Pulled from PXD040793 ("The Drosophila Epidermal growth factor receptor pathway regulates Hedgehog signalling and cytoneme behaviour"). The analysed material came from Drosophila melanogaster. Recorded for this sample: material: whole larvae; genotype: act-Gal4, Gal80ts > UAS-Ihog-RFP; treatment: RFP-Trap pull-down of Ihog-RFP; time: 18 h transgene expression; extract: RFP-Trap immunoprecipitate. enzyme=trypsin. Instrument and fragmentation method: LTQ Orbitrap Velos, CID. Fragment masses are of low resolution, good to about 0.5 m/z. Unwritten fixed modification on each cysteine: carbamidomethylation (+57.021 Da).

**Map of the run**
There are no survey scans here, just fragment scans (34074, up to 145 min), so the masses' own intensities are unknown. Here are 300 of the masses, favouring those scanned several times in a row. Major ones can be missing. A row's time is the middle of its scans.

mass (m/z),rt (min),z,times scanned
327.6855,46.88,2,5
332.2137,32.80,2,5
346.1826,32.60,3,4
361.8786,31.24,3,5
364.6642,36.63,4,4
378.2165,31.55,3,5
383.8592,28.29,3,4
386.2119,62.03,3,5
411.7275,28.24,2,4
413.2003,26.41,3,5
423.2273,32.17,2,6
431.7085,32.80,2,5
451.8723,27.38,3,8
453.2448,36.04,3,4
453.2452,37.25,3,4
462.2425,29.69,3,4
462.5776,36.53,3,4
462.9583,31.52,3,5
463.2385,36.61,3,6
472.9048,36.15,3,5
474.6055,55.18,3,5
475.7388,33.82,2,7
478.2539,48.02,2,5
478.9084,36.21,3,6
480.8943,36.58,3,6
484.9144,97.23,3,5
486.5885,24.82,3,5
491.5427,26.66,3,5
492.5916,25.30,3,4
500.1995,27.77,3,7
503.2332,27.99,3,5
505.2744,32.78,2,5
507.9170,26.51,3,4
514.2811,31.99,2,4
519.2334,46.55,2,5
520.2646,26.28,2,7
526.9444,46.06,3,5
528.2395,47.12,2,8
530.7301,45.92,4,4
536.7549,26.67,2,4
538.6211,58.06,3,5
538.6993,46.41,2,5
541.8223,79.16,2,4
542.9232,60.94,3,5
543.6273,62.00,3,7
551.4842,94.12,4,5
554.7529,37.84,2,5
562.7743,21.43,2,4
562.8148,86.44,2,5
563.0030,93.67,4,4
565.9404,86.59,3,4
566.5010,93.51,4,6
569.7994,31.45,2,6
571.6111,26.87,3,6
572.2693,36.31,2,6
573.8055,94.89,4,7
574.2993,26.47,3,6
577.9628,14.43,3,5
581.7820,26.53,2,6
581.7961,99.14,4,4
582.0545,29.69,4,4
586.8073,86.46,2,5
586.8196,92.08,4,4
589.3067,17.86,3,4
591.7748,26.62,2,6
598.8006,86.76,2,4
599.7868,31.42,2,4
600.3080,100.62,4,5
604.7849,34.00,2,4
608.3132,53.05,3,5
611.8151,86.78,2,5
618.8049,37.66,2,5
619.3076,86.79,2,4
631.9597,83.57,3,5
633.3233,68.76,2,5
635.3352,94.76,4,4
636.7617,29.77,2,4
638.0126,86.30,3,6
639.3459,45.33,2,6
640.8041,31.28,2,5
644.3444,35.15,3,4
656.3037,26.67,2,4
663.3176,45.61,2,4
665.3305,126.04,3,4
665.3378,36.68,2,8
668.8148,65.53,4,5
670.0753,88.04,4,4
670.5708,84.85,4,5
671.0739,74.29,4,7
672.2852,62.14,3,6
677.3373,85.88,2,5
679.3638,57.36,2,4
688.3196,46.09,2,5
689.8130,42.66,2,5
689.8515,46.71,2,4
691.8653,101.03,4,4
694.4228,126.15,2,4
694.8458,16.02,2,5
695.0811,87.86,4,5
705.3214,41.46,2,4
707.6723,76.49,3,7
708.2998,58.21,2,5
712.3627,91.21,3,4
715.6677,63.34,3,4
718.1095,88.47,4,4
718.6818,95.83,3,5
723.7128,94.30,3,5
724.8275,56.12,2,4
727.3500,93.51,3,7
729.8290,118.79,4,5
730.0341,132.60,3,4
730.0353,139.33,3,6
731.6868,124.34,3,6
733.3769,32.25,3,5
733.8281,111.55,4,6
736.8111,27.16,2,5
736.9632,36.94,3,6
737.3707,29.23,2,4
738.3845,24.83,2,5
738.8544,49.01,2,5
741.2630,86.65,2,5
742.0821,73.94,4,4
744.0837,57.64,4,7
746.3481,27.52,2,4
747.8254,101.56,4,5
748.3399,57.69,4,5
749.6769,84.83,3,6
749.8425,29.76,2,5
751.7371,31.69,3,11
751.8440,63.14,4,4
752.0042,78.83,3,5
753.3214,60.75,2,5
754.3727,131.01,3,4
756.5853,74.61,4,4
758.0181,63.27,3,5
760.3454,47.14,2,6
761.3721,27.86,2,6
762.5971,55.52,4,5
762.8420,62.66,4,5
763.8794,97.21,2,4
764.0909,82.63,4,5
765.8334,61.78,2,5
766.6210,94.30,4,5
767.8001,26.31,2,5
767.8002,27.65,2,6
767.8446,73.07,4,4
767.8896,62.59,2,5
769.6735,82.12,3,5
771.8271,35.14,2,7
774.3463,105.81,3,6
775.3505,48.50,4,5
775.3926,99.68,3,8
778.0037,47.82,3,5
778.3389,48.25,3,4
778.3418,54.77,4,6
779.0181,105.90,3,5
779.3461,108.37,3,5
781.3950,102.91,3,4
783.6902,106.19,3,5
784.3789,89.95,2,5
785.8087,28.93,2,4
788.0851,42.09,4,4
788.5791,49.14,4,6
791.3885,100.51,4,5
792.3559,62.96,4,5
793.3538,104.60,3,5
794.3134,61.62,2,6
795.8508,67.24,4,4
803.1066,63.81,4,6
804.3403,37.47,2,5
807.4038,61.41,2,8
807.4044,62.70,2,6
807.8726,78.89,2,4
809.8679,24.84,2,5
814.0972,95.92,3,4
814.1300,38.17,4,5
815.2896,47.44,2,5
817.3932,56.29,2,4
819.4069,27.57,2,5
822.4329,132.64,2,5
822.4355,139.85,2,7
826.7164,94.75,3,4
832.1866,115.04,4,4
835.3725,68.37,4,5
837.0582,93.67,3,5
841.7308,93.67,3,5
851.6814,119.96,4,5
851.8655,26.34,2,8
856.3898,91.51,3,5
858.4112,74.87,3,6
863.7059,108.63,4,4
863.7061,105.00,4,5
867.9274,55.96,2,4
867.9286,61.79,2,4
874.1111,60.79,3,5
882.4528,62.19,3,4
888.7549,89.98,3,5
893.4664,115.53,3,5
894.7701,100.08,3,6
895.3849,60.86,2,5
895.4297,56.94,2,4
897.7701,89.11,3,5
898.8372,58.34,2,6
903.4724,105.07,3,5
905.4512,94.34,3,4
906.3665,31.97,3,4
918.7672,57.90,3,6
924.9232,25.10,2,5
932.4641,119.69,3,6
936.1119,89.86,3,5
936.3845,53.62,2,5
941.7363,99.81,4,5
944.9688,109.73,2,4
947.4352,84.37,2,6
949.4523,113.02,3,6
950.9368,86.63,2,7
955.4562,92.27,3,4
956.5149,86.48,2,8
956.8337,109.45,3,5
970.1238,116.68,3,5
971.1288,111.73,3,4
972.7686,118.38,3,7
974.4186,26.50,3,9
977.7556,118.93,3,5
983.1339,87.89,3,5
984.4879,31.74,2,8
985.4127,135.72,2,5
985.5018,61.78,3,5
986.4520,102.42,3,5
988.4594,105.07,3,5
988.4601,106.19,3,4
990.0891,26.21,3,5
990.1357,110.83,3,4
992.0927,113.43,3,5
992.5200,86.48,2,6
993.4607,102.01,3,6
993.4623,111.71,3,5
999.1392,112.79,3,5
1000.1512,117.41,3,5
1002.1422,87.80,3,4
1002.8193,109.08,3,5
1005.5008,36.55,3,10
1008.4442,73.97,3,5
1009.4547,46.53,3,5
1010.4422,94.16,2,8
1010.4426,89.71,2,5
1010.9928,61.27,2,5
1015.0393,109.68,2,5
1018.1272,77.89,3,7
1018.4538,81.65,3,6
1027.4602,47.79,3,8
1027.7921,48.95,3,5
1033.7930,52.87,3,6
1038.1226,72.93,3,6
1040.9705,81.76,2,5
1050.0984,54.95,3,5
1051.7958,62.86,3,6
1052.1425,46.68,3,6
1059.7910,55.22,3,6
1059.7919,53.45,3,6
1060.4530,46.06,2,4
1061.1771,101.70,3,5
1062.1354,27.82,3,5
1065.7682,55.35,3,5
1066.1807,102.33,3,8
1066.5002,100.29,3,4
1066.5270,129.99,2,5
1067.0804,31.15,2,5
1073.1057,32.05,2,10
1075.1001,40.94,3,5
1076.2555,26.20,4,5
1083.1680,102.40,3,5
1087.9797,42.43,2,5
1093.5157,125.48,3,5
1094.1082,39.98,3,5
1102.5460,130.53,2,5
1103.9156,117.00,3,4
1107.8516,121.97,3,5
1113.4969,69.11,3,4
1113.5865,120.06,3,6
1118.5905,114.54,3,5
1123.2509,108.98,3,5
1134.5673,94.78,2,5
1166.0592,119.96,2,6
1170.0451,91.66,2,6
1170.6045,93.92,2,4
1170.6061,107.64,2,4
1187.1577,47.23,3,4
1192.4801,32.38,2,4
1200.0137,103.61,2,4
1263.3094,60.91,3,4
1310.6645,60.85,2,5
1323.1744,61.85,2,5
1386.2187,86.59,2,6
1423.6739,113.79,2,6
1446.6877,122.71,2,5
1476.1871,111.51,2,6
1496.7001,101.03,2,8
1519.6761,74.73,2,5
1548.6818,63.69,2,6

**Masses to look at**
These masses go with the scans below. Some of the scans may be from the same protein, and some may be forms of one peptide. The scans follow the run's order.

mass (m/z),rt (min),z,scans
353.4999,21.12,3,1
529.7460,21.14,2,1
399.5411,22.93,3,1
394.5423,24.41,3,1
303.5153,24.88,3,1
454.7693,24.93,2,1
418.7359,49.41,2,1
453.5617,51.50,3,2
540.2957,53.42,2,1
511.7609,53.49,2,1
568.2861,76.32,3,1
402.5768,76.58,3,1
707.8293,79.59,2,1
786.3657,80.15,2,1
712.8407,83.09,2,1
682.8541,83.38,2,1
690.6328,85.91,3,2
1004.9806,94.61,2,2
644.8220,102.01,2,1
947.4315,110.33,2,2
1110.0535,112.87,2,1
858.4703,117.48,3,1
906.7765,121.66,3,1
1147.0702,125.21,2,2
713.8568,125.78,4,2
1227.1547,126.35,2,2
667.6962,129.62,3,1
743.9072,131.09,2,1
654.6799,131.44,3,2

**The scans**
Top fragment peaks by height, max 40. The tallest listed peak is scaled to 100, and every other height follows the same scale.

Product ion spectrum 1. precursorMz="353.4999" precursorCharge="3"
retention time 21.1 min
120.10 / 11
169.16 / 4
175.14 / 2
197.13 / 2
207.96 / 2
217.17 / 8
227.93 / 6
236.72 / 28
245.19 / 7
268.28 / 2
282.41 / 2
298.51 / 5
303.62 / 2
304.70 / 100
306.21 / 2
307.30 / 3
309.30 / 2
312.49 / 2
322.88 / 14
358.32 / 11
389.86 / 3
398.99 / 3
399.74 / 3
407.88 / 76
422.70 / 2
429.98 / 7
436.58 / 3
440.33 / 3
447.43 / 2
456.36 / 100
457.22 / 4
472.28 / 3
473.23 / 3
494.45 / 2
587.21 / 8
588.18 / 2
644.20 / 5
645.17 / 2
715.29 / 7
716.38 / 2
Matched peaks: y1 at 175.14, y5 at 644.20, y5²⁺ at 322.88, y6 at 715.29, y6²⁺ at 358.32, y7²⁺ at 407.88, y8²⁺ at 456.36, y8³⁺ at 304.70, b2 at 245.19, a2 at 217.17, b5²⁺ or y3²⁺ at 236.72, y4 or b6 at 587.21, imm(F) at 120.10, y5 iso1 at 645.17, y6 iso1 at 716.38
Rank 1: FPVAGDCHR (99%)
Source protein: LD20793p (PeriA, O17452)

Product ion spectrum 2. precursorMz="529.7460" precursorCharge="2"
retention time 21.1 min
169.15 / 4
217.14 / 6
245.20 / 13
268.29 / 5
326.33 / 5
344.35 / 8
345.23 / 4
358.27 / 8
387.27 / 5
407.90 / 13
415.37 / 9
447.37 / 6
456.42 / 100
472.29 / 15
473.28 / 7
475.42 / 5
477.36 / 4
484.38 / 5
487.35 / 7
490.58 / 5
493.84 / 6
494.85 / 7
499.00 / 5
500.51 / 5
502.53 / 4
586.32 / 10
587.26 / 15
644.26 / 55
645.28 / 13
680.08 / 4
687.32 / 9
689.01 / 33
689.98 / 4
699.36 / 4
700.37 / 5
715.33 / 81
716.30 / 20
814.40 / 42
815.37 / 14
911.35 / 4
Same neutral mass as scan 1, in a different charge state and at about the same time. The peaks in common include scan 1's b2, y5, y6, y6²⁺, y7²⁺ and y8²⁺.
Matched peaks: y4 at 587.26, y5 at 644.26, y6 at 715.33, y6²⁺ at 358.27, y7 at 814.40, y7²⁺ at 407.90, y8²⁺ at 456.42, b2 at 245.20, b3 at 344.35, b4 at 415.37, b3-H2O at 326.33, a2 at 217.14, a4 at 387.27, y3 or b5 at 472.29, y5 iso1 at 645.28, y6 iso1 at 716.30, y7 iso1 at 815.37
Rank 1: FPVAGDCHR (99%)
Source protein: LD20793p (PeriA, O17452)

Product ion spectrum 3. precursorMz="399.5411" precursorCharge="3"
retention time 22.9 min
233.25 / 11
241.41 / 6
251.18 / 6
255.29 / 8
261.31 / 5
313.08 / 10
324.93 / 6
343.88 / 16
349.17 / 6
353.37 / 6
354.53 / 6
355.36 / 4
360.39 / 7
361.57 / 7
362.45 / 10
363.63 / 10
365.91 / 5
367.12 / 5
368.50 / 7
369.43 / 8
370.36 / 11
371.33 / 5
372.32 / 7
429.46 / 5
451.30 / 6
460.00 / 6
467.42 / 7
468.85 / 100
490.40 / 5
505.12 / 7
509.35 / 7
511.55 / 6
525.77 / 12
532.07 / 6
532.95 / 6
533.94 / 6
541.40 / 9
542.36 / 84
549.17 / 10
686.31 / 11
Matched peaks: y3 at 349.17, y5 at 549.17, y6 at 686.31, y6²⁺ at 343.88, y8²⁺ at 468.85, y8³⁺ at 313.08, y9²⁺ at 542.36, b6²⁺ at 360.39, b9²⁺ at 525.77, a2 at 233.25, a3 at 370.36
Rank 1: IFHIHAESDK (99%)
Source protein: MICOS complex subunit Mic60 (Mitofilin, P91928)

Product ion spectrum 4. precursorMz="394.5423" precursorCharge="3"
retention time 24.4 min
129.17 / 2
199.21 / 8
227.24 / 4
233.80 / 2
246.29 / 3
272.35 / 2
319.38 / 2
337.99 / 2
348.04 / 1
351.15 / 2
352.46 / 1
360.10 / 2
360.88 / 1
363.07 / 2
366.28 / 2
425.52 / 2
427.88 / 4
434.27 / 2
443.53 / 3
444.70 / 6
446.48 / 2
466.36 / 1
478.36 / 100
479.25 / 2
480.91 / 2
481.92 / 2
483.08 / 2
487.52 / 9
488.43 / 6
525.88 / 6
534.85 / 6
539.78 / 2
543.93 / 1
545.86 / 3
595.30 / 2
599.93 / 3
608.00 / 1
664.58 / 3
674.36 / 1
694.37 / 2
Matched peaks: y2 at 272.35, y7²⁺ at 427.88, y8²⁺ at 478.36, y9²⁺ at 534.85, b2 at 227.24, y9-H2O²⁺ at 525.88, a2 or y5³⁺ at 199.21
Rank 1: LITCVEGHPR (99%)
Source protein: LD20793p (PeriA, O17452)

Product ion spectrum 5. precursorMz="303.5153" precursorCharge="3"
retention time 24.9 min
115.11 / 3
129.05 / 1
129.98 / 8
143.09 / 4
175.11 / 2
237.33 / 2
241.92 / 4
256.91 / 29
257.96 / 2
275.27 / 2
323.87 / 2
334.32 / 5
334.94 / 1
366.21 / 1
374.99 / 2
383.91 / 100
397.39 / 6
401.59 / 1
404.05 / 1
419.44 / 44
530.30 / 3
Matched peaks: y1 at 175.11, y4 at 530.30, y5²⁺ at 334.32, y6²⁺ at 383.91, y7²⁺ at 419.44, b2 at 143.09, y4-H2O²⁺ at 256.91, a2 at 115.11
Rank 1: AAVHELLR (99%)
Source protein: Acetyl-CoA carboxylase, isoform A (Acc, A1Z784)

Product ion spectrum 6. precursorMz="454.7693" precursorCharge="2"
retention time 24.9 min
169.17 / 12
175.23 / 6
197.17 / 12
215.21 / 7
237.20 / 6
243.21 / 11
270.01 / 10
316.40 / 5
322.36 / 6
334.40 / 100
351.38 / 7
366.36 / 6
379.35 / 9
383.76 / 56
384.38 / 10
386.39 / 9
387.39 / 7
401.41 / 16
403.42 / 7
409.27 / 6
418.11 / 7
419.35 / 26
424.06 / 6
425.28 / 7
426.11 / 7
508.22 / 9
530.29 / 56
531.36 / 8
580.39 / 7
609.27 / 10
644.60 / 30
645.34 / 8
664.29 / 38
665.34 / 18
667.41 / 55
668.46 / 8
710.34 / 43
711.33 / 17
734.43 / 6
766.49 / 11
Same neutral mass as scan 5, in a different charge state and at about the same time. The peaks in common include that scan's y1, y4, y5²⁺, y6²⁺ and y7²⁺.
Matched peaks: y1 at 175.23, y3 at 401.41, y4 at 530.29, y5 at 667.41, y5²⁺ at 334.40, y6 at 766.49, y6²⁺ at 383.76, y7²⁺ at 419.35, b4 at 379.35, b5 at 508.22, b7 at 734.43, y4 iso1 at 531.36, y5 iso1 at 668.46
Rank 1: AAVHELLR (99%)
Source protein: Acetyl-CoA carboxylase, isoform A (Acc, A1Z784)

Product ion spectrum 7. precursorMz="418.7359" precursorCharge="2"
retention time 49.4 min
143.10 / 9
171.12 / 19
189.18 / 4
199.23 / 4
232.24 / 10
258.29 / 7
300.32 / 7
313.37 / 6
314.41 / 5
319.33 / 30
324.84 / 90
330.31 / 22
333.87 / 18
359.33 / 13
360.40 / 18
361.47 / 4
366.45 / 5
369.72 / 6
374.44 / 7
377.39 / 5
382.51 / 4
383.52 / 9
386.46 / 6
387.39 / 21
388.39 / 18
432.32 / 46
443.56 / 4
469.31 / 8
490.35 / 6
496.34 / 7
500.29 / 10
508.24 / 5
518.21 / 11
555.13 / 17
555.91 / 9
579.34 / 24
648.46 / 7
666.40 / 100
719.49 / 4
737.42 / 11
Matched peaks: y2 at 232.24, y3 at 319.33, y4 at 432.32, y5 at 579.34, y6 at 666.40, y6²⁺ at 333.87, y7 at 737.42, b2 at 171.12, b3 at 258.29, b5 at 518.21, y6-H2O at 648.46, y6-H2O²⁺ at 324.84, y7-H2O at 719.49, y7-H2O²⁺ at 360.40, b5-H2O at 500.29, a2 at 143.10, a5 at 490.35
Rank 1: VASFLSGR (99%)
Source protein: Lipid storage droplets surface-binding protein 1 (Lsd-1, Q9VCI3)

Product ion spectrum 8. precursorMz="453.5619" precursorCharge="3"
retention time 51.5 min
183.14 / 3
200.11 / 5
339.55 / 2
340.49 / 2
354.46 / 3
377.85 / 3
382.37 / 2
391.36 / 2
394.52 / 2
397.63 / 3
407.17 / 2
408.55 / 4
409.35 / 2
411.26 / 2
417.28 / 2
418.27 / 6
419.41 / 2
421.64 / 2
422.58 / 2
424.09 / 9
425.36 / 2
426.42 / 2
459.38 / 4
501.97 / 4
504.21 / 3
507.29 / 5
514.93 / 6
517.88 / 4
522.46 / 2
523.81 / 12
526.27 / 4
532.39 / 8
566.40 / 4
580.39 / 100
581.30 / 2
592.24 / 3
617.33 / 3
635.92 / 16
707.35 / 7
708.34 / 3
Matched peaks: y4 at 504.21, y5 at 617.33, y6²⁺ at 377.85, y7²⁺ at 459.38, y8²⁺ at 523.81, y9²⁺ at 580.39, b2 at 200.11, b4-H2O or y10-H2O³⁺ at 424.09
Rank 1: AQLEYHLEAER (95%)
Source protein: MICOS complex subunit Mic60 (Mitofilin, P91928)

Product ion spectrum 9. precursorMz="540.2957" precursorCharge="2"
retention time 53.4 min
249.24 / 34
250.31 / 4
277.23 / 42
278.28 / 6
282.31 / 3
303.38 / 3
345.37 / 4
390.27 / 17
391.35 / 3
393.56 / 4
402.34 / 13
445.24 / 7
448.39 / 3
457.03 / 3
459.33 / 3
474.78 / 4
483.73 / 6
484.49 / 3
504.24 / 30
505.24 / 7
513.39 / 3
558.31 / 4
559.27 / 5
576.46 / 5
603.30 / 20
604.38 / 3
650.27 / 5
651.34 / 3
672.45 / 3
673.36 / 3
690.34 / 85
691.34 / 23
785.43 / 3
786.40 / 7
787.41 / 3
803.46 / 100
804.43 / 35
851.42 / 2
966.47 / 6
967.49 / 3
Matched peaks: y5 at 504.24, y6 at 603.30, y7 at 690.34, y8 at 803.46, y8²⁺ at 402.34, y9 at 966.47, y9²⁺ at 483.73, b2 at 277.23, b5 at 576.46, y8-H2O at 785.43, y8-NH3 at 786.40, b4-H2O at 459.33, b5-H2O at 558.31, a2 at 249.24, b3 or y4 at 390.27, y5 iso1 at 505.24, y6 iso1 at 604.38, y7 iso1 at 691.34, y8-NH3 iso1 at 787.41, y8 iso1 at 804.43, y9 iso1 at 967.49
Rank 1: IYISVNSGAR (99%)
Source protein: Acetyl-CoA carboxylase, isoform A (Acc, A1Z784)

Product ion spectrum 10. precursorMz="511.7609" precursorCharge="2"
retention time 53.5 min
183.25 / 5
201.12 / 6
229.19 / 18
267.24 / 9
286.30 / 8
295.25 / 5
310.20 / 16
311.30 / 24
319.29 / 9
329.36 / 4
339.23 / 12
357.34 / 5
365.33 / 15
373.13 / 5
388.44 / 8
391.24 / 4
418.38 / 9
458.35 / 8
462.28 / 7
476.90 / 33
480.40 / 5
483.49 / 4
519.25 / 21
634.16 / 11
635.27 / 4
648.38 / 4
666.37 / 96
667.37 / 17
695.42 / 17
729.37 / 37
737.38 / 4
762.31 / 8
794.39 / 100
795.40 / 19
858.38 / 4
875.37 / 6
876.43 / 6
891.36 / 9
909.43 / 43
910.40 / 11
Matched peaks: y3 at 319.29, y4 at 418.38, y5 at 519.25, y6 at 666.37, y7 at 737.38, y8 at 794.39, y9 at 909.43, b2 at 229.19, b3 at 286.30, b4 at 357.34, y6-H2O at 648.38, y9-H2O at 891.36, b4-H2O at 339.23, b9-H2O at 858.38, a2 at 201.12, a4 at 329.36, y6 iso1 at 667.37, y8 iso1 at 795.40, y9 iso1 at 910.40
Rank 1: IDGAFTVGDK (99%)
Source protein: Lipid storage droplets surface-binding protein 1 (Lsd-1, Q9VCI3)

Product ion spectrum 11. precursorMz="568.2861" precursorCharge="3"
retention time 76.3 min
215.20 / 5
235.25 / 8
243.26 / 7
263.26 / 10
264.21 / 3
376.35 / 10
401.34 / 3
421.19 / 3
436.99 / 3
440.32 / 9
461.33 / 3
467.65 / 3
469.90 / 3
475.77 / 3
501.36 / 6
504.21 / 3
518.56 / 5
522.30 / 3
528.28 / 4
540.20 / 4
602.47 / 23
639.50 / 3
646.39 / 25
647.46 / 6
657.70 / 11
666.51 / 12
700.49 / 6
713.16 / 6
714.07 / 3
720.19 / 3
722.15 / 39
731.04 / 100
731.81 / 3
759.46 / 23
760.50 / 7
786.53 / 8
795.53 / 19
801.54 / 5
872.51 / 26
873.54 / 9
Matched peaks: y4 at 440.32, y6 at 700.49, y7 at 801.54, y7²⁺ at 401.34, y9²⁺ at 501.36, y11²⁺ at 602.47, y12²⁺ at 666.51, y13²⁺ at 731.04, y14²⁺ at 795.53, b2 at 243.26, y12-H2O²⁺ at 657.70, y13-H2O²⁺ at 722.15, a2 at 215.20
Rank 1: LEEQSDSLTFIGHAR (99%)
Source protein: Zinc carboxypeptidase A 1 (CG2915, Q86P95)

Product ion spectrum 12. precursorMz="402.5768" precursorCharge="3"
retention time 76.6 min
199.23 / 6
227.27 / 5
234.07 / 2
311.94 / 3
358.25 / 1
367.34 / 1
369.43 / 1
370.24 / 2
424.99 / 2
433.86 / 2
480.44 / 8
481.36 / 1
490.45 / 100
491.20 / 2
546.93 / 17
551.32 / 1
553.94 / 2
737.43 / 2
Matched peaks: y5²⁺ at 311.94, y6 at 737.43, y7²⁺ at 433.86, y8²⁺ at 490.45, y9²⁺ at 546.93, b2 at 227.27, y7-H2O²⁺ at 424.99, a2 at 199.23
Rank 1: LLLEDAYIKK (99%)
Source protein: Acetyl-CoA carboxylase, isoform A (Acc, A1Z784)

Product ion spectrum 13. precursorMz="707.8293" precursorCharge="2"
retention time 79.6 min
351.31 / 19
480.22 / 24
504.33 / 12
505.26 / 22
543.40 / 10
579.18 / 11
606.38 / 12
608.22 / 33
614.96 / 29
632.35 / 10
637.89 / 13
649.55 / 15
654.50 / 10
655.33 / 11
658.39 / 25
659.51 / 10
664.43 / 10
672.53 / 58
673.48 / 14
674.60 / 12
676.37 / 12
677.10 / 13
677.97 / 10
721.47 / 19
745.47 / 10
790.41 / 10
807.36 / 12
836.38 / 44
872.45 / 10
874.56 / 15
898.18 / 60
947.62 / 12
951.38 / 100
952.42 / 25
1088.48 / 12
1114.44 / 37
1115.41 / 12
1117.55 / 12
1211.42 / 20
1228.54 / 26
Matched peaks: y3 at 351.31, y4 at 480.22, y5 at 608.22, y6 at 721.47, y7 at 836.38, y8 at 951.38, y9 at 1114.44, y10 at 1228.54, y10²⁺ at 614.96, y11²⁺ at 658.39, b5 at 579.18, b7 at 807.36, b10 at 1211.42, y8 iso1 at 952.42, y9 iso1 at 1115.41
Rank 1: VSNYDDLQEFGK (99%)
Source protein: Zinc carboxypeptidase A 1 (CG2915, Q86P95)

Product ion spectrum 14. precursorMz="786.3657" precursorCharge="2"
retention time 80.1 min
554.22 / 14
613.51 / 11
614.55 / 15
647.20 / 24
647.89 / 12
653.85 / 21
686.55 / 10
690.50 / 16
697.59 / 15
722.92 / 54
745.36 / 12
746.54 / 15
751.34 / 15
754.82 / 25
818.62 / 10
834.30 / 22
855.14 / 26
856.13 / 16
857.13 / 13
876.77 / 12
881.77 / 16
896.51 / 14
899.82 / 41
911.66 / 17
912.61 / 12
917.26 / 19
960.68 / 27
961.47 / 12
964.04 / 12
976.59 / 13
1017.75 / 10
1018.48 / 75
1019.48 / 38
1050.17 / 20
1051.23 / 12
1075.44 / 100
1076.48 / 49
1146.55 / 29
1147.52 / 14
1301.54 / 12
Matched peaks: y8 at 834.30, y10 at 1018.48, y11 at 1075.44, y12 at 1146.55, b5 at 554.22, y7-H2O at 745.36, y10 iso1 at 1019.48, y11 iso1 at 1076.48, y12 iso1 at 1147.52
Rank 1: YDFAGPSAGSELETK (90%)
Source protein: Zinc carboxypeptidase A 1 (CG2915, Q86P95)

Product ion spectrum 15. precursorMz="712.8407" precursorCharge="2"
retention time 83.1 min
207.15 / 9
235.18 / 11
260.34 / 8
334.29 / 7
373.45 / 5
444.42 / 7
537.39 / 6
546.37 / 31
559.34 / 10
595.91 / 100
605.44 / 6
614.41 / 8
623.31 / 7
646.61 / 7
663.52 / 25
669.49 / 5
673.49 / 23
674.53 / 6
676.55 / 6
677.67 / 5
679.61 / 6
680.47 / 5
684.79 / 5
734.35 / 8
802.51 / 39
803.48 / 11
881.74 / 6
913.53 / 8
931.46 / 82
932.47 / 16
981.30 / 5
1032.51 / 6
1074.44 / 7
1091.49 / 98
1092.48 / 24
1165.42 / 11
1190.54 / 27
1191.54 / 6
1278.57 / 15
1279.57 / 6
Matched peaks: y2 at 260.34, y3 at 373.45, y4 at 444.42, y5 at 559.34, y6 at 673.49, y7 at 802.51, y8 at 931.46, y9 at 1091.49, y9²⁺ at 546.37, y10 at 1190.54, y10²⁺ at 595.91, y11²⁺ at 669.49, b2 at 235.18, b3 at 334.29, b5 at 623.31, b8 at 981.30, b10 at 1165.42, b11 at 1278.57, y8-H2O at 913.53, y9-NH3 at 1074.44, y9-H2O²⁺ at 537.39, b5-H2O at 605.44, b6-H2O at 734.35, a2 at 207.15, y6 iso1 at 674.53, y7 iso1 at 803.48, y8 iso1 at 932.47, y9 iso1 at 1092.48, y10 iso1 at 1191.54, b11 iso1 at 1279.57
Rank 1: SFVCEENDALLK (99%)
Source protein: LD12305p (Dmel\CG4115, Q9VGA3)

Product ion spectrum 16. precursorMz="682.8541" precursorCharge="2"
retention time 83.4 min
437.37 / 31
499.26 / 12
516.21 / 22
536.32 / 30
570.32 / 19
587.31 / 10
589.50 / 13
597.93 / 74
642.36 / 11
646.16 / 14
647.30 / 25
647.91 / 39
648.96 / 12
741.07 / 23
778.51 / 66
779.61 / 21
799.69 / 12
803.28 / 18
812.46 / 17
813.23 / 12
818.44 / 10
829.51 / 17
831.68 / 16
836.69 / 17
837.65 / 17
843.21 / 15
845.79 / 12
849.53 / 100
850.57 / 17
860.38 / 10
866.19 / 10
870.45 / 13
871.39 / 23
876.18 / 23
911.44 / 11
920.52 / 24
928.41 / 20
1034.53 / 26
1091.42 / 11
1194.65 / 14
Matched peaks: y3 at 437.37, y4 at 536.32, y6 at 778.51, y7 at 849.53, y8 at 920.52, y9 at 1034.53, y10 at 1194.65, y10²⁺ at 597.93, b5 at 516.21, b6 at 587.31, b8 at 829.51, b9 at 928.41, b10 at 1091.42, b5-NH3 at 499.26, b6-NH3 at 570.32, b8-NH3 at 812.46, b9-NH3 at 911.44, y11²⁺ or y5-H2O at 647.30, y6 iso1 at 779.61, y7 iso1 at 850.57
Rank 1: AVCNAALEVYVR (99%)
Source protein: Acetyl-CoA carboxylase, isoform A (Acc, A1Z784)

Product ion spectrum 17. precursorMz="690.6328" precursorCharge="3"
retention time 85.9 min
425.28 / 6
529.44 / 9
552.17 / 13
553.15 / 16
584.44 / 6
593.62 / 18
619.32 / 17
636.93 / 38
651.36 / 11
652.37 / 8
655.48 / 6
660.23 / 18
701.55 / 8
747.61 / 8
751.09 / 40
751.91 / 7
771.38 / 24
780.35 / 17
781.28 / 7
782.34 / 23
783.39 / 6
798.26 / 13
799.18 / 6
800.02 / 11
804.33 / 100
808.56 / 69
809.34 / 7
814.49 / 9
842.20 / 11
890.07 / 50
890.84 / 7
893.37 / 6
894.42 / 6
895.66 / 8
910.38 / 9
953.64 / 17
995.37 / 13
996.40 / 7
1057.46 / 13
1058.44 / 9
Matched peaks: y3 at 425.28, y5 at 619.32, y6 at 782.34, y7 at 910.38, y8 at 1057.46, y8²⁺ at 529.44, y10²⁺ at 636.93, y11²⁺ at 701.55, y12²⁺ at 751.09, y13²⁺ at 808.56, y14²⁺ at 890.07, b6 at 798.26, y7-NH3 at 893.37, y9-H2O²⁺ at 584.44, b4-H2O at 552.17, b4-NH3 at 553.15, b5-H2O at 651.36, b6-H2O at 780.35, b8-H2O at 995.37, b13-H2O²⁺ at 814.49, y14³⁺ or y9²⁺ at 593.62, y6 iso1 at 783.39, b6 iso1 at 799.18, y8 iso1 at 1058.44
Rank 1: QYYDVESQFQYGHYDK (99%)
Source protein: Acetyl-CoA carboxylase, isoform A (Acc, A1Z784)

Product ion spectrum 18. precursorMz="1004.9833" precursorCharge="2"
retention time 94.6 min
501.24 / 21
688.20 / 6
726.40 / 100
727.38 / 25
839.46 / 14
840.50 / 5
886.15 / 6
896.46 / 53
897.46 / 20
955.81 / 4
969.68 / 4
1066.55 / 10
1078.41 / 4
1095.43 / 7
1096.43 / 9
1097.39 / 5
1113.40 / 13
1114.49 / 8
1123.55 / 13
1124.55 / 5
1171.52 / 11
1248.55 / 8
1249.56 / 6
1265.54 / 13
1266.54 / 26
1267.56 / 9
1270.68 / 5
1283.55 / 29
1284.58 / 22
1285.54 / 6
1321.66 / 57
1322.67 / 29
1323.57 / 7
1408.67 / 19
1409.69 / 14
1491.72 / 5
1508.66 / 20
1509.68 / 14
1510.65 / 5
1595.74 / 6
Matched peaks: y4 at 501.24, y6 at 726.40, y7 at 839.46, y8 at 896.46, y10 at 1066.55, y11 at 1123.55, y13 at 1321.66, y14 at 1408.67, b6 at 688.20, b11 at 1113.40, b13 at 1283.55, b15 at 1508.66, b11-H2O at 1095.43, b11-NH3 at 1096.43, b13-H2O at 1265.54, b13-NH3 at 1266.54, b15-NH3 at 1491.72, y6 iso1 at 727.38, y7 iso1 at 840.50, y8 iso1 at 897.46, b11-NH3 iso1 at 1097.39, b11 iso1 at 1114.49, y11 iso1 at 1124.55, b13-NH3 iso1 at 1267.56, b13 iso1 at 1284.58, y13 iso1 at 1322.67, y14 iso1 at 1409.69, b15 iso1 at 1509.68
Rank 1: NQGDWSPTGGIGLPQPDNR (90%)
Source protein: LD12305p (Dmel\CG4115, Q9VGA3)

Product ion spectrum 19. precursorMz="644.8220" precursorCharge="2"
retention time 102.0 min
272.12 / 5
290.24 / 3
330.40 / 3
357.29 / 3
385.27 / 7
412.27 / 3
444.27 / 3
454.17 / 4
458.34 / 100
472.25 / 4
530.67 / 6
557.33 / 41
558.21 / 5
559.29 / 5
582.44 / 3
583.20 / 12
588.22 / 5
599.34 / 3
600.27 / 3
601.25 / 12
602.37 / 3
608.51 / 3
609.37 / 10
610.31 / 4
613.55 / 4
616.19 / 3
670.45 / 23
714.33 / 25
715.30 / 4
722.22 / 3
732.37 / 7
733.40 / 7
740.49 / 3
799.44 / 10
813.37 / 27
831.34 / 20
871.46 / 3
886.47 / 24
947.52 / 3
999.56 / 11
Matched peaks: y3 at 458.34, y4 at 557.33, y5 at 670.45, y6 at 799.44, y7 at 886.47, y8 at 999.56, b6 at 732.37, b7 at 831.34, b2-H2O at 272.12, b3-H2O at 385.27, b4-H2O at 472.25, b5-H2O at 601.25, b6-H2O at 714.33, b7-H2O at 813.37, y4 iso1 at 558.21, b5-H2O iso1 at 602.37, b6-H2O iso1 at 715.30
Rank 1: ECISEIVPWR (99%)
Source protein: Acetyl-CoA carboxylase, isoform A (Acc, A1Z784)

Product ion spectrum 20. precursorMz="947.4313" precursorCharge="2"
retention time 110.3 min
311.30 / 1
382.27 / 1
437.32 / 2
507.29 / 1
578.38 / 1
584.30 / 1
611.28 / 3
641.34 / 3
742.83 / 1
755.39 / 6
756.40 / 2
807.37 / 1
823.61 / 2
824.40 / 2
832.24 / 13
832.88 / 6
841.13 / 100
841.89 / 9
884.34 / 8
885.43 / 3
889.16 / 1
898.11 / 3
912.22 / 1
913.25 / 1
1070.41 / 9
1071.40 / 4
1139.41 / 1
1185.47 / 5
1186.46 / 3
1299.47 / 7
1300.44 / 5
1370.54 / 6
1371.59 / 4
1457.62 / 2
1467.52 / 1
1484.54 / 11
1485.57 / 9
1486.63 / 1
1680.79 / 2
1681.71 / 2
Matched peaks: y3 at 437.32, y4 at 584.30, y5 at 641.34, y6 at 755.39, y7 at 884.34, y8 at 1070.41, y9 at 1185.47, y10 at 1299.47, y11 at 1370.54, y12 at 1484.54, y14 at 1680.79, y14²⁺ at 841.13, y15²⁺ at 898.11, b8 at 824.40, b10 at 1139.41, b13 at 1457.62, b5-NH3 at 507.29, b8-NH3 at 807.37, y14-H2O²⁺ or y14-NH3²⁺ at 832.24, y6 iso1 at 756.40, y7 iso1 at 885.43, y8 iso1 at 1071.40, y9 iso1 at 1186.46, y10 iso1 at 1300.44, y11 iso1 at 1371.59, y12 iso1 at 1485.57, y14 iso1 at 1681.71
Rank 1: VNPVNANDWENGFFDR (99%)
Source protein: Acetyl-CoA carboxylase, isoform A (Acc, A1Z784)

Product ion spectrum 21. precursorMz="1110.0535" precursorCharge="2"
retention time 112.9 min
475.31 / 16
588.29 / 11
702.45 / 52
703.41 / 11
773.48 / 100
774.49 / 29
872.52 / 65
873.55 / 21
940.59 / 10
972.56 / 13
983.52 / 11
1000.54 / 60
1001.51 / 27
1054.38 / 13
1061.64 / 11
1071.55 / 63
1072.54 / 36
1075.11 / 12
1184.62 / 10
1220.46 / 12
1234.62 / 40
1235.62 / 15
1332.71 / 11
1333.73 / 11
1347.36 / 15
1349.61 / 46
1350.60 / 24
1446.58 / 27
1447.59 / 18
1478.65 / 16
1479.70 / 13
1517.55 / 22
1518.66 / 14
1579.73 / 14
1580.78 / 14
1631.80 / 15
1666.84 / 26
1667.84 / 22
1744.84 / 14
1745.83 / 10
Matched peaks: y4 at 475.31, y5 at 588.29, y6 at 702.45, y7 at 773.48, y8 at 872.52, y9 at 1000.54, y10 at 1071.55, y11 at 1234.62, y12 at 1349.61, y13 at 1478.65, y14 at 1579.73, y15 at 1666.84, b11 at 1347.36, b12 at 1446.58, b13 at 1517.55, b14 at 1631.80, b15 at 1744.84, y9-NH3 at 983.52, y12-NH3 at 1332.71, y6 iso1 at 703.41, y7 iso1 at 774.49, y8 iso1 at 873.55, y9 iso1 at 1001.51, y10 iso1 at 1072.54, y11 iso1 at 1235.62, y12 iso1 at 1350.60, b12 iso1 at 1447.59, y13 iso1 at 1479.70, b13 iso1 at 1518.66, y14 iso1 at 1580.78, y15 iso1 at 1667.84, b15 iso1 at 1745.83
Rank 1: YLYLSTEDYAQVANLNSVR (99%)
Source protein: Acetyl-CoA carboxylase, isoform A (Acc, A1Z784)

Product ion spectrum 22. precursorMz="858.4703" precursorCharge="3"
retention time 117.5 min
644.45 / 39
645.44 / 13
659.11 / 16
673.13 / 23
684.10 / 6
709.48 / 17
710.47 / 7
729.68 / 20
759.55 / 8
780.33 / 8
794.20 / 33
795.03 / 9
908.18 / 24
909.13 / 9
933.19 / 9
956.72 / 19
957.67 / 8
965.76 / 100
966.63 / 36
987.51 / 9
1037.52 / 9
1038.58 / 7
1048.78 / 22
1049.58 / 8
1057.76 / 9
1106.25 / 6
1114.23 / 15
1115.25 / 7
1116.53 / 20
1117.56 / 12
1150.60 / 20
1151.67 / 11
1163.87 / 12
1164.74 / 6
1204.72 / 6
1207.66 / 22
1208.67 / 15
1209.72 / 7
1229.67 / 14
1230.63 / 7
Matched peaks: y6 at 644.45, y7 at 759.55, y9 at 987.51, y10 at 1116.53, y11 at 1229.67, y12²⁺ at 684.10, y18²⁺ at 933.19, b7 at 709.48, b8 at 780.33, b11 at 1037.52, b12 at 1150.60, b13 at 1207.66, b14²⁺ at 673.13, b15²⁺ at 729.68, b16²⁺ at 794.20, b18²⁺ at 908.18, b19²⁺ at 965.76, b21²⁺ at 1057.76, b22²⁺ at 1114.23, b23²⁺ at 1163.87, b19-H2O²⁺ at 956.72, b21-H2O²⁺ at 1048.78, y6 iso1 at 645.44, b7 iso1 at 710.47, b11 iso1 at 1038.58, y10 iso1 at 1117.56, b12 iso1 at 1151.67, b13 iso1 at 1208.67, y11 iso1 at 1230.63
Rank 1: RPGAVLDAGSLLGHLELDDPSLVTK (99%)
Source protein: Acetyl-CoA carboxylase, isoform A (Acc, A1Z784)

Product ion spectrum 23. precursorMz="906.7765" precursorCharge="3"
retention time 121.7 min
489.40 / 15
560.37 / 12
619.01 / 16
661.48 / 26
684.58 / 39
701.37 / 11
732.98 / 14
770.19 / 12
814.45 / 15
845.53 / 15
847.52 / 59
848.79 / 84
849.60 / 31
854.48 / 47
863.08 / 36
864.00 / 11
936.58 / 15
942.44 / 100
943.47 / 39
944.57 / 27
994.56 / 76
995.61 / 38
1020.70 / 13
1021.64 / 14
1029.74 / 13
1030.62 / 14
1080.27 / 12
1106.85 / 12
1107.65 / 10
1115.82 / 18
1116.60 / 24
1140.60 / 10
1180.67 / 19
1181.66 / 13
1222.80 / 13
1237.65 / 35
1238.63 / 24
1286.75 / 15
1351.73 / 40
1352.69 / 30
Matched peaks: y4 at 489.40, y5 at 560.37, y6 at 661.48, y7 at 847.52, y8 at 994.56, y9 at 1180.67, y10 at 1237.65, y11 at 1351.73, b6 at 701.37, b7 at 814.45, b8 at 942.44, b10 at 1140.60, b12²⁺ at 684.58, b14²⁺ at 770.19, b15²⁺ at 863.08, b16²⁺ at 936.58, b17²⁺ at 1029.74, b18²⁺ at 1080.27, b21²⁺ at 1222.80, b22²⁺ at 1286.75, b11-H2O²⁺ at 619.01, b17-H2O²⁺ at 1020.70, y19²⁺ or b19²⁺ at 1115.82, b8 iso1 at 943.47, y8 iso1 at 995.61, y9 iso1 at 1181.66, y10 iso1 at 1238.63, y11 iso1 at 1352.69
Rank 1: GCDRPDLQPTNINGWFWTATLQK (99%)
Source protein: LD12305p (Dmel\CG4115, Q9VGA3)

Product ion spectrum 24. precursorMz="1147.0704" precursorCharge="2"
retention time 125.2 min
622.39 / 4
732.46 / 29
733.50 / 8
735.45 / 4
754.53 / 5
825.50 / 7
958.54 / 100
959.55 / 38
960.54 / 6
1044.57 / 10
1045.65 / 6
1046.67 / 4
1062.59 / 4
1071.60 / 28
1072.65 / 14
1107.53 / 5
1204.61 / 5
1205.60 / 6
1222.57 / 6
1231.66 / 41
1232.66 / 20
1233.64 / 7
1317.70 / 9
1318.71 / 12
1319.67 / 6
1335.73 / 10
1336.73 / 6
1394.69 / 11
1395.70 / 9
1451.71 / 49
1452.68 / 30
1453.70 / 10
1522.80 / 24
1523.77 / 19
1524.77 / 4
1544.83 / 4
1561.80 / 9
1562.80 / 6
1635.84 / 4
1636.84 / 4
Matched peaks: y6 at 732.46, y8 at 958.54, y9 at 1071.60, y10 at 1231.66, y11 at 1394.69, y12 at 1451.71, y13 at 1522.80, y14 at 1635.84, b10 at 1062.59, b11 at 1222.57, b12 at 1335.73, b14 at 1561.80, b7-NH3 at 754.53, b8-NH3 at 825.50, b10-H2O at 1044.57, b11-H2O at 1204.61, b11-NH3 at 1205.60, b12-H2O at 1317.70, b12-NH3 at 1318.71, b14-NH3 at 1544.83, y6 iso1 at 733.50, y8 iso1 at 959.55, y9 iso1 at 1072.65, y10 iso1 at 1232.66, b12-NH3 iso1 at 1319.67, b12 iso1 at 1336.73, y11 iso1 at 1395.70, y12 iso1 at 1452.68, y13 iso1 at 1523.77, b14 iso1 at 1562.80, y14 iso1 at 1636.84
Rank 1: SILENTLAGYCLPEPFNAQR (90%)
Source protein: Acetyl-CoA carboxylase, isoform A (Acc, A1Z784)

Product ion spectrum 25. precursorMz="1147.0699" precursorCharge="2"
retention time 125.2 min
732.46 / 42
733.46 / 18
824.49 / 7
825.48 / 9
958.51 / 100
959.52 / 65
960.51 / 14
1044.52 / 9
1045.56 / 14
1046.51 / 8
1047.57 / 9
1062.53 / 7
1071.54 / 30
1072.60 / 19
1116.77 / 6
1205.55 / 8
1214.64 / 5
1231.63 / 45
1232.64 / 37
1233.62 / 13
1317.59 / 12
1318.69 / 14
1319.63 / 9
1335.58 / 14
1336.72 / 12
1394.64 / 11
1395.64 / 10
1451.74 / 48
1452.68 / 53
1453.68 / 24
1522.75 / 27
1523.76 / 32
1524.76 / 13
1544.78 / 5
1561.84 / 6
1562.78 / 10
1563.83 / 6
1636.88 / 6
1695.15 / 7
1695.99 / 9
Same precursor as scan 24 and at about the same time. Shared peaks include scan 24's b14, y6, y8, y9, y10, y11, y12 and y13.
Matched peaks: y6 at 732.46, y8 at 958.51, y9 at 1071.54, y10 at 1231.63, y11 at 1394.64, y12 at 1451.74, y13 at 1522.75, b10 at 1062.53, b12 at 1335.58, b14 at 1561.84, y10-NH3 at 1214.64, b8-H2O at 824.49, b8-NH3 at 825.48, b10-H2O at 1044.52, b10-NH3 at 1045.56, b11-NH3 at 1205.55, b12-H2O at 1317.59, b12-NH3 at 1318.69, b14-NH3 at 1544.78, y6 iso1 at 733.46, y8 iso1 at 959.52, b10-NH3 iso1 at 1046.51, y9 iso1 at 1072.60, y10 iso1 at 1232.64, b12-NH3 iso1 at 1319.63, b12 iso1 at 1336.72, y11 iso1 at 1395.64, y12 iso1 at 1452.68, y13 iso1 at 1523.76
Rank 1: SILENTLAGYCLPEPFNAQR (90%)
Source protein: Acetyl-CoA carboxylase, isoform A (Acc, A1Z784)

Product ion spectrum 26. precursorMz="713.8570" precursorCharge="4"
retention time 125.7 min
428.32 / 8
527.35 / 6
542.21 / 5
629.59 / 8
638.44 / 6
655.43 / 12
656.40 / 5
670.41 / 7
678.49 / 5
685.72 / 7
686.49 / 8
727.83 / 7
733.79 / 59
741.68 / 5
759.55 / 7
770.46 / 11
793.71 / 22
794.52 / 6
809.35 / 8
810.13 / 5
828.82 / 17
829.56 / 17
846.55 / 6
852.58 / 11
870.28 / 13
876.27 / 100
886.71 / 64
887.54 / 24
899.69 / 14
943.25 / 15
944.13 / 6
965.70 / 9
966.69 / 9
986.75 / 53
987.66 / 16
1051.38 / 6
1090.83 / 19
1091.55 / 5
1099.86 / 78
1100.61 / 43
Matched peaks: y9²⁺ at 629.59, y12²⁺ at 793.71, y14²⁺ at 886.71, y15²⁺ at 943.25, y16²⁺ at 986.75, y17²⁺ at 1051.38, y18²⁺ at 1099.86, y18³⁺ at 733.79, y20³⁺ at 809.35, y21³⁺ at 852.58, b4 at 428.32, b6 at 655.43, y18-H2O²⁺ at 1090.83, b6-NH3 at 638.44, y13²⁺ or y6 at 828.82, b6 iso1 at 656.40
Rank 1: NLAEVQPESIDASQLDWQHFFHLK (99%)
Source protein: Zinc carboxypeptidase A 1 (CG2915, Q86P95)

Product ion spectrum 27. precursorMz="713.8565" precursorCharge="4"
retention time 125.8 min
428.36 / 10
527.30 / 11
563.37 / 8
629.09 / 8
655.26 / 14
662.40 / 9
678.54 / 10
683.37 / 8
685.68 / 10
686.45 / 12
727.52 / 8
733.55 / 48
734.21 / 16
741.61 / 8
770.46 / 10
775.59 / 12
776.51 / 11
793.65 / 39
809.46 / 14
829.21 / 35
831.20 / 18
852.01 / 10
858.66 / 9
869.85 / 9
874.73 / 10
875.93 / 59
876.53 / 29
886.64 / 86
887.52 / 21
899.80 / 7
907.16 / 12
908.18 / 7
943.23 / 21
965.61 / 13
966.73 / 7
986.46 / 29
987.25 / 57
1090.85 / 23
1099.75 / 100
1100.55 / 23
The same precursor as scan 26 and at about the same time. The peaks in common include that scan's b6, y12²⁺, y14²⁺, y15²⁺, y16²⁺, y18²⁺, y18³⁺ and y20³⁺.
Matched peaks: y12²⁺ at 793.65, y13²⁺ at 829.21, y14²⁺ at 886.64, y15²⁺ at 943.23, y16²⁺ at 986.46, y18²⁺ at 1099.75, y18³⁺ at 733.55, y20³⁺ at 809.46, y22³⁺ at 875.93, b4 at 428.36, b5 at 527.30, b6 at 655.26
Rank 1: NLAEVQPESIDASQLDWQHFFHLK (99%)
Source protein: Zinc carboxypeptidase A 1 (CG2915, Q86P95)

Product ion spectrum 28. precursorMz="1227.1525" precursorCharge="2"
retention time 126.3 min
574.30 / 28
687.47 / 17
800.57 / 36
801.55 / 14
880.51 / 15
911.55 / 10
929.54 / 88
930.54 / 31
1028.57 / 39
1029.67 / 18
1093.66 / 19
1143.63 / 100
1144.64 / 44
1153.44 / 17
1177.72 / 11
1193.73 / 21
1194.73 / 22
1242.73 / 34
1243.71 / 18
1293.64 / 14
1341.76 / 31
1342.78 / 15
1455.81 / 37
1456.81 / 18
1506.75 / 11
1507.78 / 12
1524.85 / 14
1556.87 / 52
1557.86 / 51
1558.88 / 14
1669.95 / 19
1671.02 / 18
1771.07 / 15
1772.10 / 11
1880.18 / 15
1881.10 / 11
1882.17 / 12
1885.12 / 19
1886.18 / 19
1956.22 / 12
Matched peaks: y5 at 574.30, y6 at 687.47, y7 at 800.57, y8 at 929.54, y9 at 1028.57, y10 at 1143.63, y11 at 1242.73, y12 at 1341.76, y13 at 1455.81, y14 at 1556.87, y15 at 1669.95, y16 at 1771.07, y17 at 1885.12, y18 at 1956.22, b15 at 1524.85, b18 at 1880.18, y8-H2O at 911.55, b9-NH3 at 880.51, b12-H2O at 1193.73, b12-NH3 at 1194.73, b13-NH3 at 1293.64, b15-H2O at 1506.75, b15-NH3 at 1507.78, y7 iso1 at 801.55, y8 iso1 at 930.54, y9 iso1 at 1029.67, y10 iso1 at 1144.64, y11 iso1 at 1243.71, y12 iso1 at 1342.78, y13 iso1 at 1456.81, y14 iso1 at 1557.86, y15 iso1 at 1671.02, y16 iso1 at 1772.10, b18 iso1 at 1881.10, y17 iso1 at 1886.18
Rank 1: GQIQAANTLTNVVDVELINDGIR (99%)
Source protein: Acetyl-CoA carboxylase, isoform A (Acc, A1Z784)

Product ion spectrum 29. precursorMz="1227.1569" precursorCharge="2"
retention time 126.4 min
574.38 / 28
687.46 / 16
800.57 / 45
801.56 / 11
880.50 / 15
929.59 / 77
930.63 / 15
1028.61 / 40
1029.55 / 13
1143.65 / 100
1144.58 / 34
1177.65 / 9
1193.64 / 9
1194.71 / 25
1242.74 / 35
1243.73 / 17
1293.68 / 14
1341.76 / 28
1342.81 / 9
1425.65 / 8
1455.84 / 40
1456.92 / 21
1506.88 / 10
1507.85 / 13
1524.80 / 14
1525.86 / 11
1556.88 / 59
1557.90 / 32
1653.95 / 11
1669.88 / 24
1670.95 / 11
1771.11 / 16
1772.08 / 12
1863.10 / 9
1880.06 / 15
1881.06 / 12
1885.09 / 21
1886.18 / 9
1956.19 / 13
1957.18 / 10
Same precursor as scan 28 and at about the same time. The peaks in common include that scan's y11, y12, y13, y14, y15, y16, y17 and y18.
Matched peaks: y5 at 574.38, y6 at 687.46, y7 at 800.57, y8 at 929.59, y9 at 1028.61, y10 at 1143.65, y11 at 1242.74, y12 at 1341.76, y13 at 1455.84, y14 at 1556.88, y15 at 1669.88, y16 at 1771.11, y17 at 1885.09, y18 at 1956.19, b14 at 1425.65, b15 at 1524.80, b16 at 1653.95, b18 at 1880.06, b9-NH3 at 880.50, b12-H2O at 1193.64, b12-NH3 at 1194.71, b13-NH3 at 1293.68, b15-H2O at 1506.88, b15-NH3 at 1507.85, b18-NH3 at 1863.10, y7 iso1 at 801.56, y8 iso1 at 930.63, y9 iso1 at 1029.55, y10 iso1 at 1144.58, y11 iso1 at 1243.73, y12 iso1 at 1342.81, y13 iso1 at 1456.92, b15 iso1 at 1525.86, y14 iso1 at 1557.90, y15 iso1 at 1670.95, y16 iso1 at 1772.08, b18 iso1 at 1881.06, y17 iso1 at 1886.18, y18 iso1 at 1957.18
Rank 1: GQIQAANTLTNVVDVELINDGIR (99%)
Source protein: Acetyl-CoA carboxylase, isoform A (Acc, A1Z784)

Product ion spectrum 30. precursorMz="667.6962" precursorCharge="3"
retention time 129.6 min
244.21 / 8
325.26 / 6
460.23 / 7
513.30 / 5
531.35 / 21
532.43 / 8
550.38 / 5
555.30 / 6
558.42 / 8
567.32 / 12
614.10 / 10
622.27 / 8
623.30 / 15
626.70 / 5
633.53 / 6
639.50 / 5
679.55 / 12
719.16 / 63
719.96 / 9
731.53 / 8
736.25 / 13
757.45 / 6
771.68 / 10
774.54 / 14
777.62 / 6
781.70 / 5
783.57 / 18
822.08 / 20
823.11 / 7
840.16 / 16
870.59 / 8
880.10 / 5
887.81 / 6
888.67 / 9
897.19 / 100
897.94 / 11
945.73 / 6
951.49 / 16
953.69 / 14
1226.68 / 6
Matched peaks: y2 at 244.21, y4 at 460.23, y5 at 531.35, y7 at 757.45, b5 at 550.38, b10²⁺ at 558.42, b11²⁺ at 623.30, b12²⁺ at 679.55, b13²⁺ at 736.25, b14²⁺ at 771.68, b15²⁺ at 822.08, y5-H2O at 513.30, b11-H2O at 1226.68, b11-H2O²⁺ at 614.10, b16-H2O²⁺ at 870.59, y5 iso1 at 532.43
Rank 1: EAIHVLFYAAELIATDPK (90%)
Source protein: Lipid storage droplets surface-binding protein 1 (Lsd-1, Q9VCI3)

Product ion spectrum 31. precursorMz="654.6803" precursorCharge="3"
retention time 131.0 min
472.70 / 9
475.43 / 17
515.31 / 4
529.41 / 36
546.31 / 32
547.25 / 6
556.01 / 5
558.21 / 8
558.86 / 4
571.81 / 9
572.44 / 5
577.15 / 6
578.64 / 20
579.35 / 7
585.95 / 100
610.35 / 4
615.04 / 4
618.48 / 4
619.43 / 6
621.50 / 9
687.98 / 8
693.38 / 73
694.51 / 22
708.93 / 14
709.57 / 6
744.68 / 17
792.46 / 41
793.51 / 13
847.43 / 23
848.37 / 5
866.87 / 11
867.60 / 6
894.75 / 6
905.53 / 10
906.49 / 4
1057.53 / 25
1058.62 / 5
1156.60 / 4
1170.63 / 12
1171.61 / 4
Matched peaks: y3 at 475.43, y4 at 546.31, y5 at 693.38, y6 at 792.46, y7 at 905.53, y9²⁺ at 558.21, y10²⁺ at 615.04, b7 at 847.43, b8²⁺ at 472.70, b9 at 1057.53, b9²⁺ at 529.41, b10 at 1170.63, b10²⁺ at 585.95, b12²⁺ at 708.93, b13²⁺ at 744.68, b15²⁺ at 894.75, y4 iso1 at 547.25, y5 iso1 at 694.51, y6 iso1 at 793.51, b7 iso1 at 848.37, y7 iso1 at 906.49, b9 iso1 at 1058.62, b10 iso1 at 1171.61
Rank 1: DFGREELPLIVFANWR (99%)
Source protein: Acetyl-CoA carboxylase, isoform A (Acc, A1Z784)

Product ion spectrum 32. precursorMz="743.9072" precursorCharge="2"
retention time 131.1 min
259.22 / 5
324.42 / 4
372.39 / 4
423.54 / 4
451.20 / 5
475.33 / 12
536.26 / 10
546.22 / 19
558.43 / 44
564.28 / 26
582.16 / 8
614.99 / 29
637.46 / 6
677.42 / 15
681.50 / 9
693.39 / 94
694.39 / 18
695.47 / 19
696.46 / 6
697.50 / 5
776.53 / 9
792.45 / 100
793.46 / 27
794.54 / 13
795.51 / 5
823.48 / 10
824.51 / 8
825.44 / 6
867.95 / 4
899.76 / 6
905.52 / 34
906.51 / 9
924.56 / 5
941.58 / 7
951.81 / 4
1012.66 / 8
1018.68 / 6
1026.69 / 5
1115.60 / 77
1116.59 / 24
Against scan 31, the neutral mass is about 475.22 Da lighter. The peaks in common include scan 31's y3, y4, y5, y6, y7, y9²⁺ and y10²⁺. Shifted by that mass: that scan's b7 to 372.39 (b3 here), b9 to 582.16 (b5 here), b10 to 695.47 (b6 here).
Matched peaks: y3 at 475.33, y4 at 546.22, y5 at 693.39, y6 at 792.45, y7 at 905.52, y8 at 1018.68, y9 at 1115.60, y9²⁺ at 558.43, y10²⁺ at 614.99, b2 at 259.22, b3 at 372.39, b5 at 582.16, b6 at 695.47, b7 at 794.54, b8 at 941.58, b9 at 1012.66, b4-H2O at 451.20, b5-H2O at 564.28, b6-H2O at 677.42, b7-H2O at 776.53, b8-NH3 at 924.56, y5 iso1 at 694.39, b6 iso1 at 696.46, y6 iso1 at 793.46, b7 iso1 at 795.51, y7 iso1 at 906.51, y9 iso1 at 1116.59
Rank 1: EELPLIVFANWR (99%)
Source protein: Acetyl-CoA carboxylase, isoform A (Acc, A1Z784)

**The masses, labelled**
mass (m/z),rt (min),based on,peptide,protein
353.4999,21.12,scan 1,FPVAGDCHR,PeriA
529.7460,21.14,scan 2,FPVAGDCHR,PeriA
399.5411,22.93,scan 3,IFHIHAESDK,Mitofilin
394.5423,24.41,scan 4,LITCVEGHPR,PeriA
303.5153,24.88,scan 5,AAVHELLR,Acc
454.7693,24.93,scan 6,AAVHELLR,Acc
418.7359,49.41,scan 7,VASFLSGR,Lsd-1
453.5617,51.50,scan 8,AQLEYHLEAER,Mitofilin
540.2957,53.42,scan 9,IYISVNSGAR,Acc
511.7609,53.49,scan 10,IDGAFTVGDK,Lsd-1
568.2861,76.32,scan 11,LEEQSDSLTFIGHAR,Zinc carboxypeptidase A 1 (Q86P95)
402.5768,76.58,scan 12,LLLEDAYIKK,Acc
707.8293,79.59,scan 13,VSNYDDLQEFGK,Zinc carboxypeptidase A 1 (Q86P95)
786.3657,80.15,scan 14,YDFAGPSAGSELETK,Zinc carboxypeptidase A 1 (Q86P95)
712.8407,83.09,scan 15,SFVCEENDALLK,LD12305p (Q9VGA3)
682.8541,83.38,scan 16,AVCNAALEVYVR,Acc
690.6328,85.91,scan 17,QYYDVESQFQYGHYDK,Acc
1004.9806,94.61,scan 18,NQGDWSPTGGIGLPQPDNR,LD12305p (Q9VGA3)
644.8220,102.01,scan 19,ECISEIVPWR,Acc
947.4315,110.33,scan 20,VNPVNANDWENGFFDR,Acc
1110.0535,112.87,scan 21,YLYLSTEDYAQVANLNSVR,Acc
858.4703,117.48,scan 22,RPGAVLDAGSLLGHLELDDPSLVTK,Acc
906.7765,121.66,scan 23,GCDRPDLQPTNINGWFWTATLQK,LD12305p (Q9VGA3)
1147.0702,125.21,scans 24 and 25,SILENTLAGYCLPEPFNAQR,Acc
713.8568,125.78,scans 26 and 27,NLAEVQPESIDASQLDWQHFFHLK,Zinc carboxypeptidase A 1 (Q86P95)
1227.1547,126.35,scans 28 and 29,GQIQAANTLTNVVDVELINDGIR,Acc
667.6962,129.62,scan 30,EAIHVLFYAAELIATDPK,Lsd-1
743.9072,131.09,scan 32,EELPLIVFANWR,Acc
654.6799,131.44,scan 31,DFGREELPLIVFANWR,Acc

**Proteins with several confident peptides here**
- Scans 1, 2 and 4: 2 peptides of LD20793p (PeriA, O17452). These scans cover residues 180-198 of its 230 residues.
- Scans 3 and 8: 2 peptides of MICOS complex subunit Mic60 (Mitofilin, P91928). These scans cover residues 435-445 and 456-465 of its 739 residues.
- Scans 5, 6, 9, 12, 16, 17, 19, 20, 21, 22, 24, 25, 28, 29, 31 and 32: 13 peptides of Acetyl-CoA carboxylase, isoform A (Acc, A1Z784). These scans cover residues 795-817, 941-965, 994-1013, 1121-1144, 1280-1291, 1845-1854, 1881-1899, 2073-2088, 2163-2178, 2333-2342 and 2355-2364 of its 2482 residues.
- Scans 7, 10 and 30: 3 peptides of Lipid storage droplets surface-binding protein 1 (Lsd-1, Q9VCI3). These scans cover residues 145-154, 248-265 and 385-392 of its 431 residues.
- Scans 11, 13, 14, 26 and 27: 4 peptides of Zinc carboxypeptidase A 1 (CG2915, Q86P95). These scans cover residues 77-91, 134-157, 299-313 and 352-363 of its 453 residues.
- Scans 15, 18 and 23: 3 peptides of LD12305p (Dmel\CG4115, Q9VGA3). These scans cover residues 115-137, 145-163 and 198-209 of its 220 residues.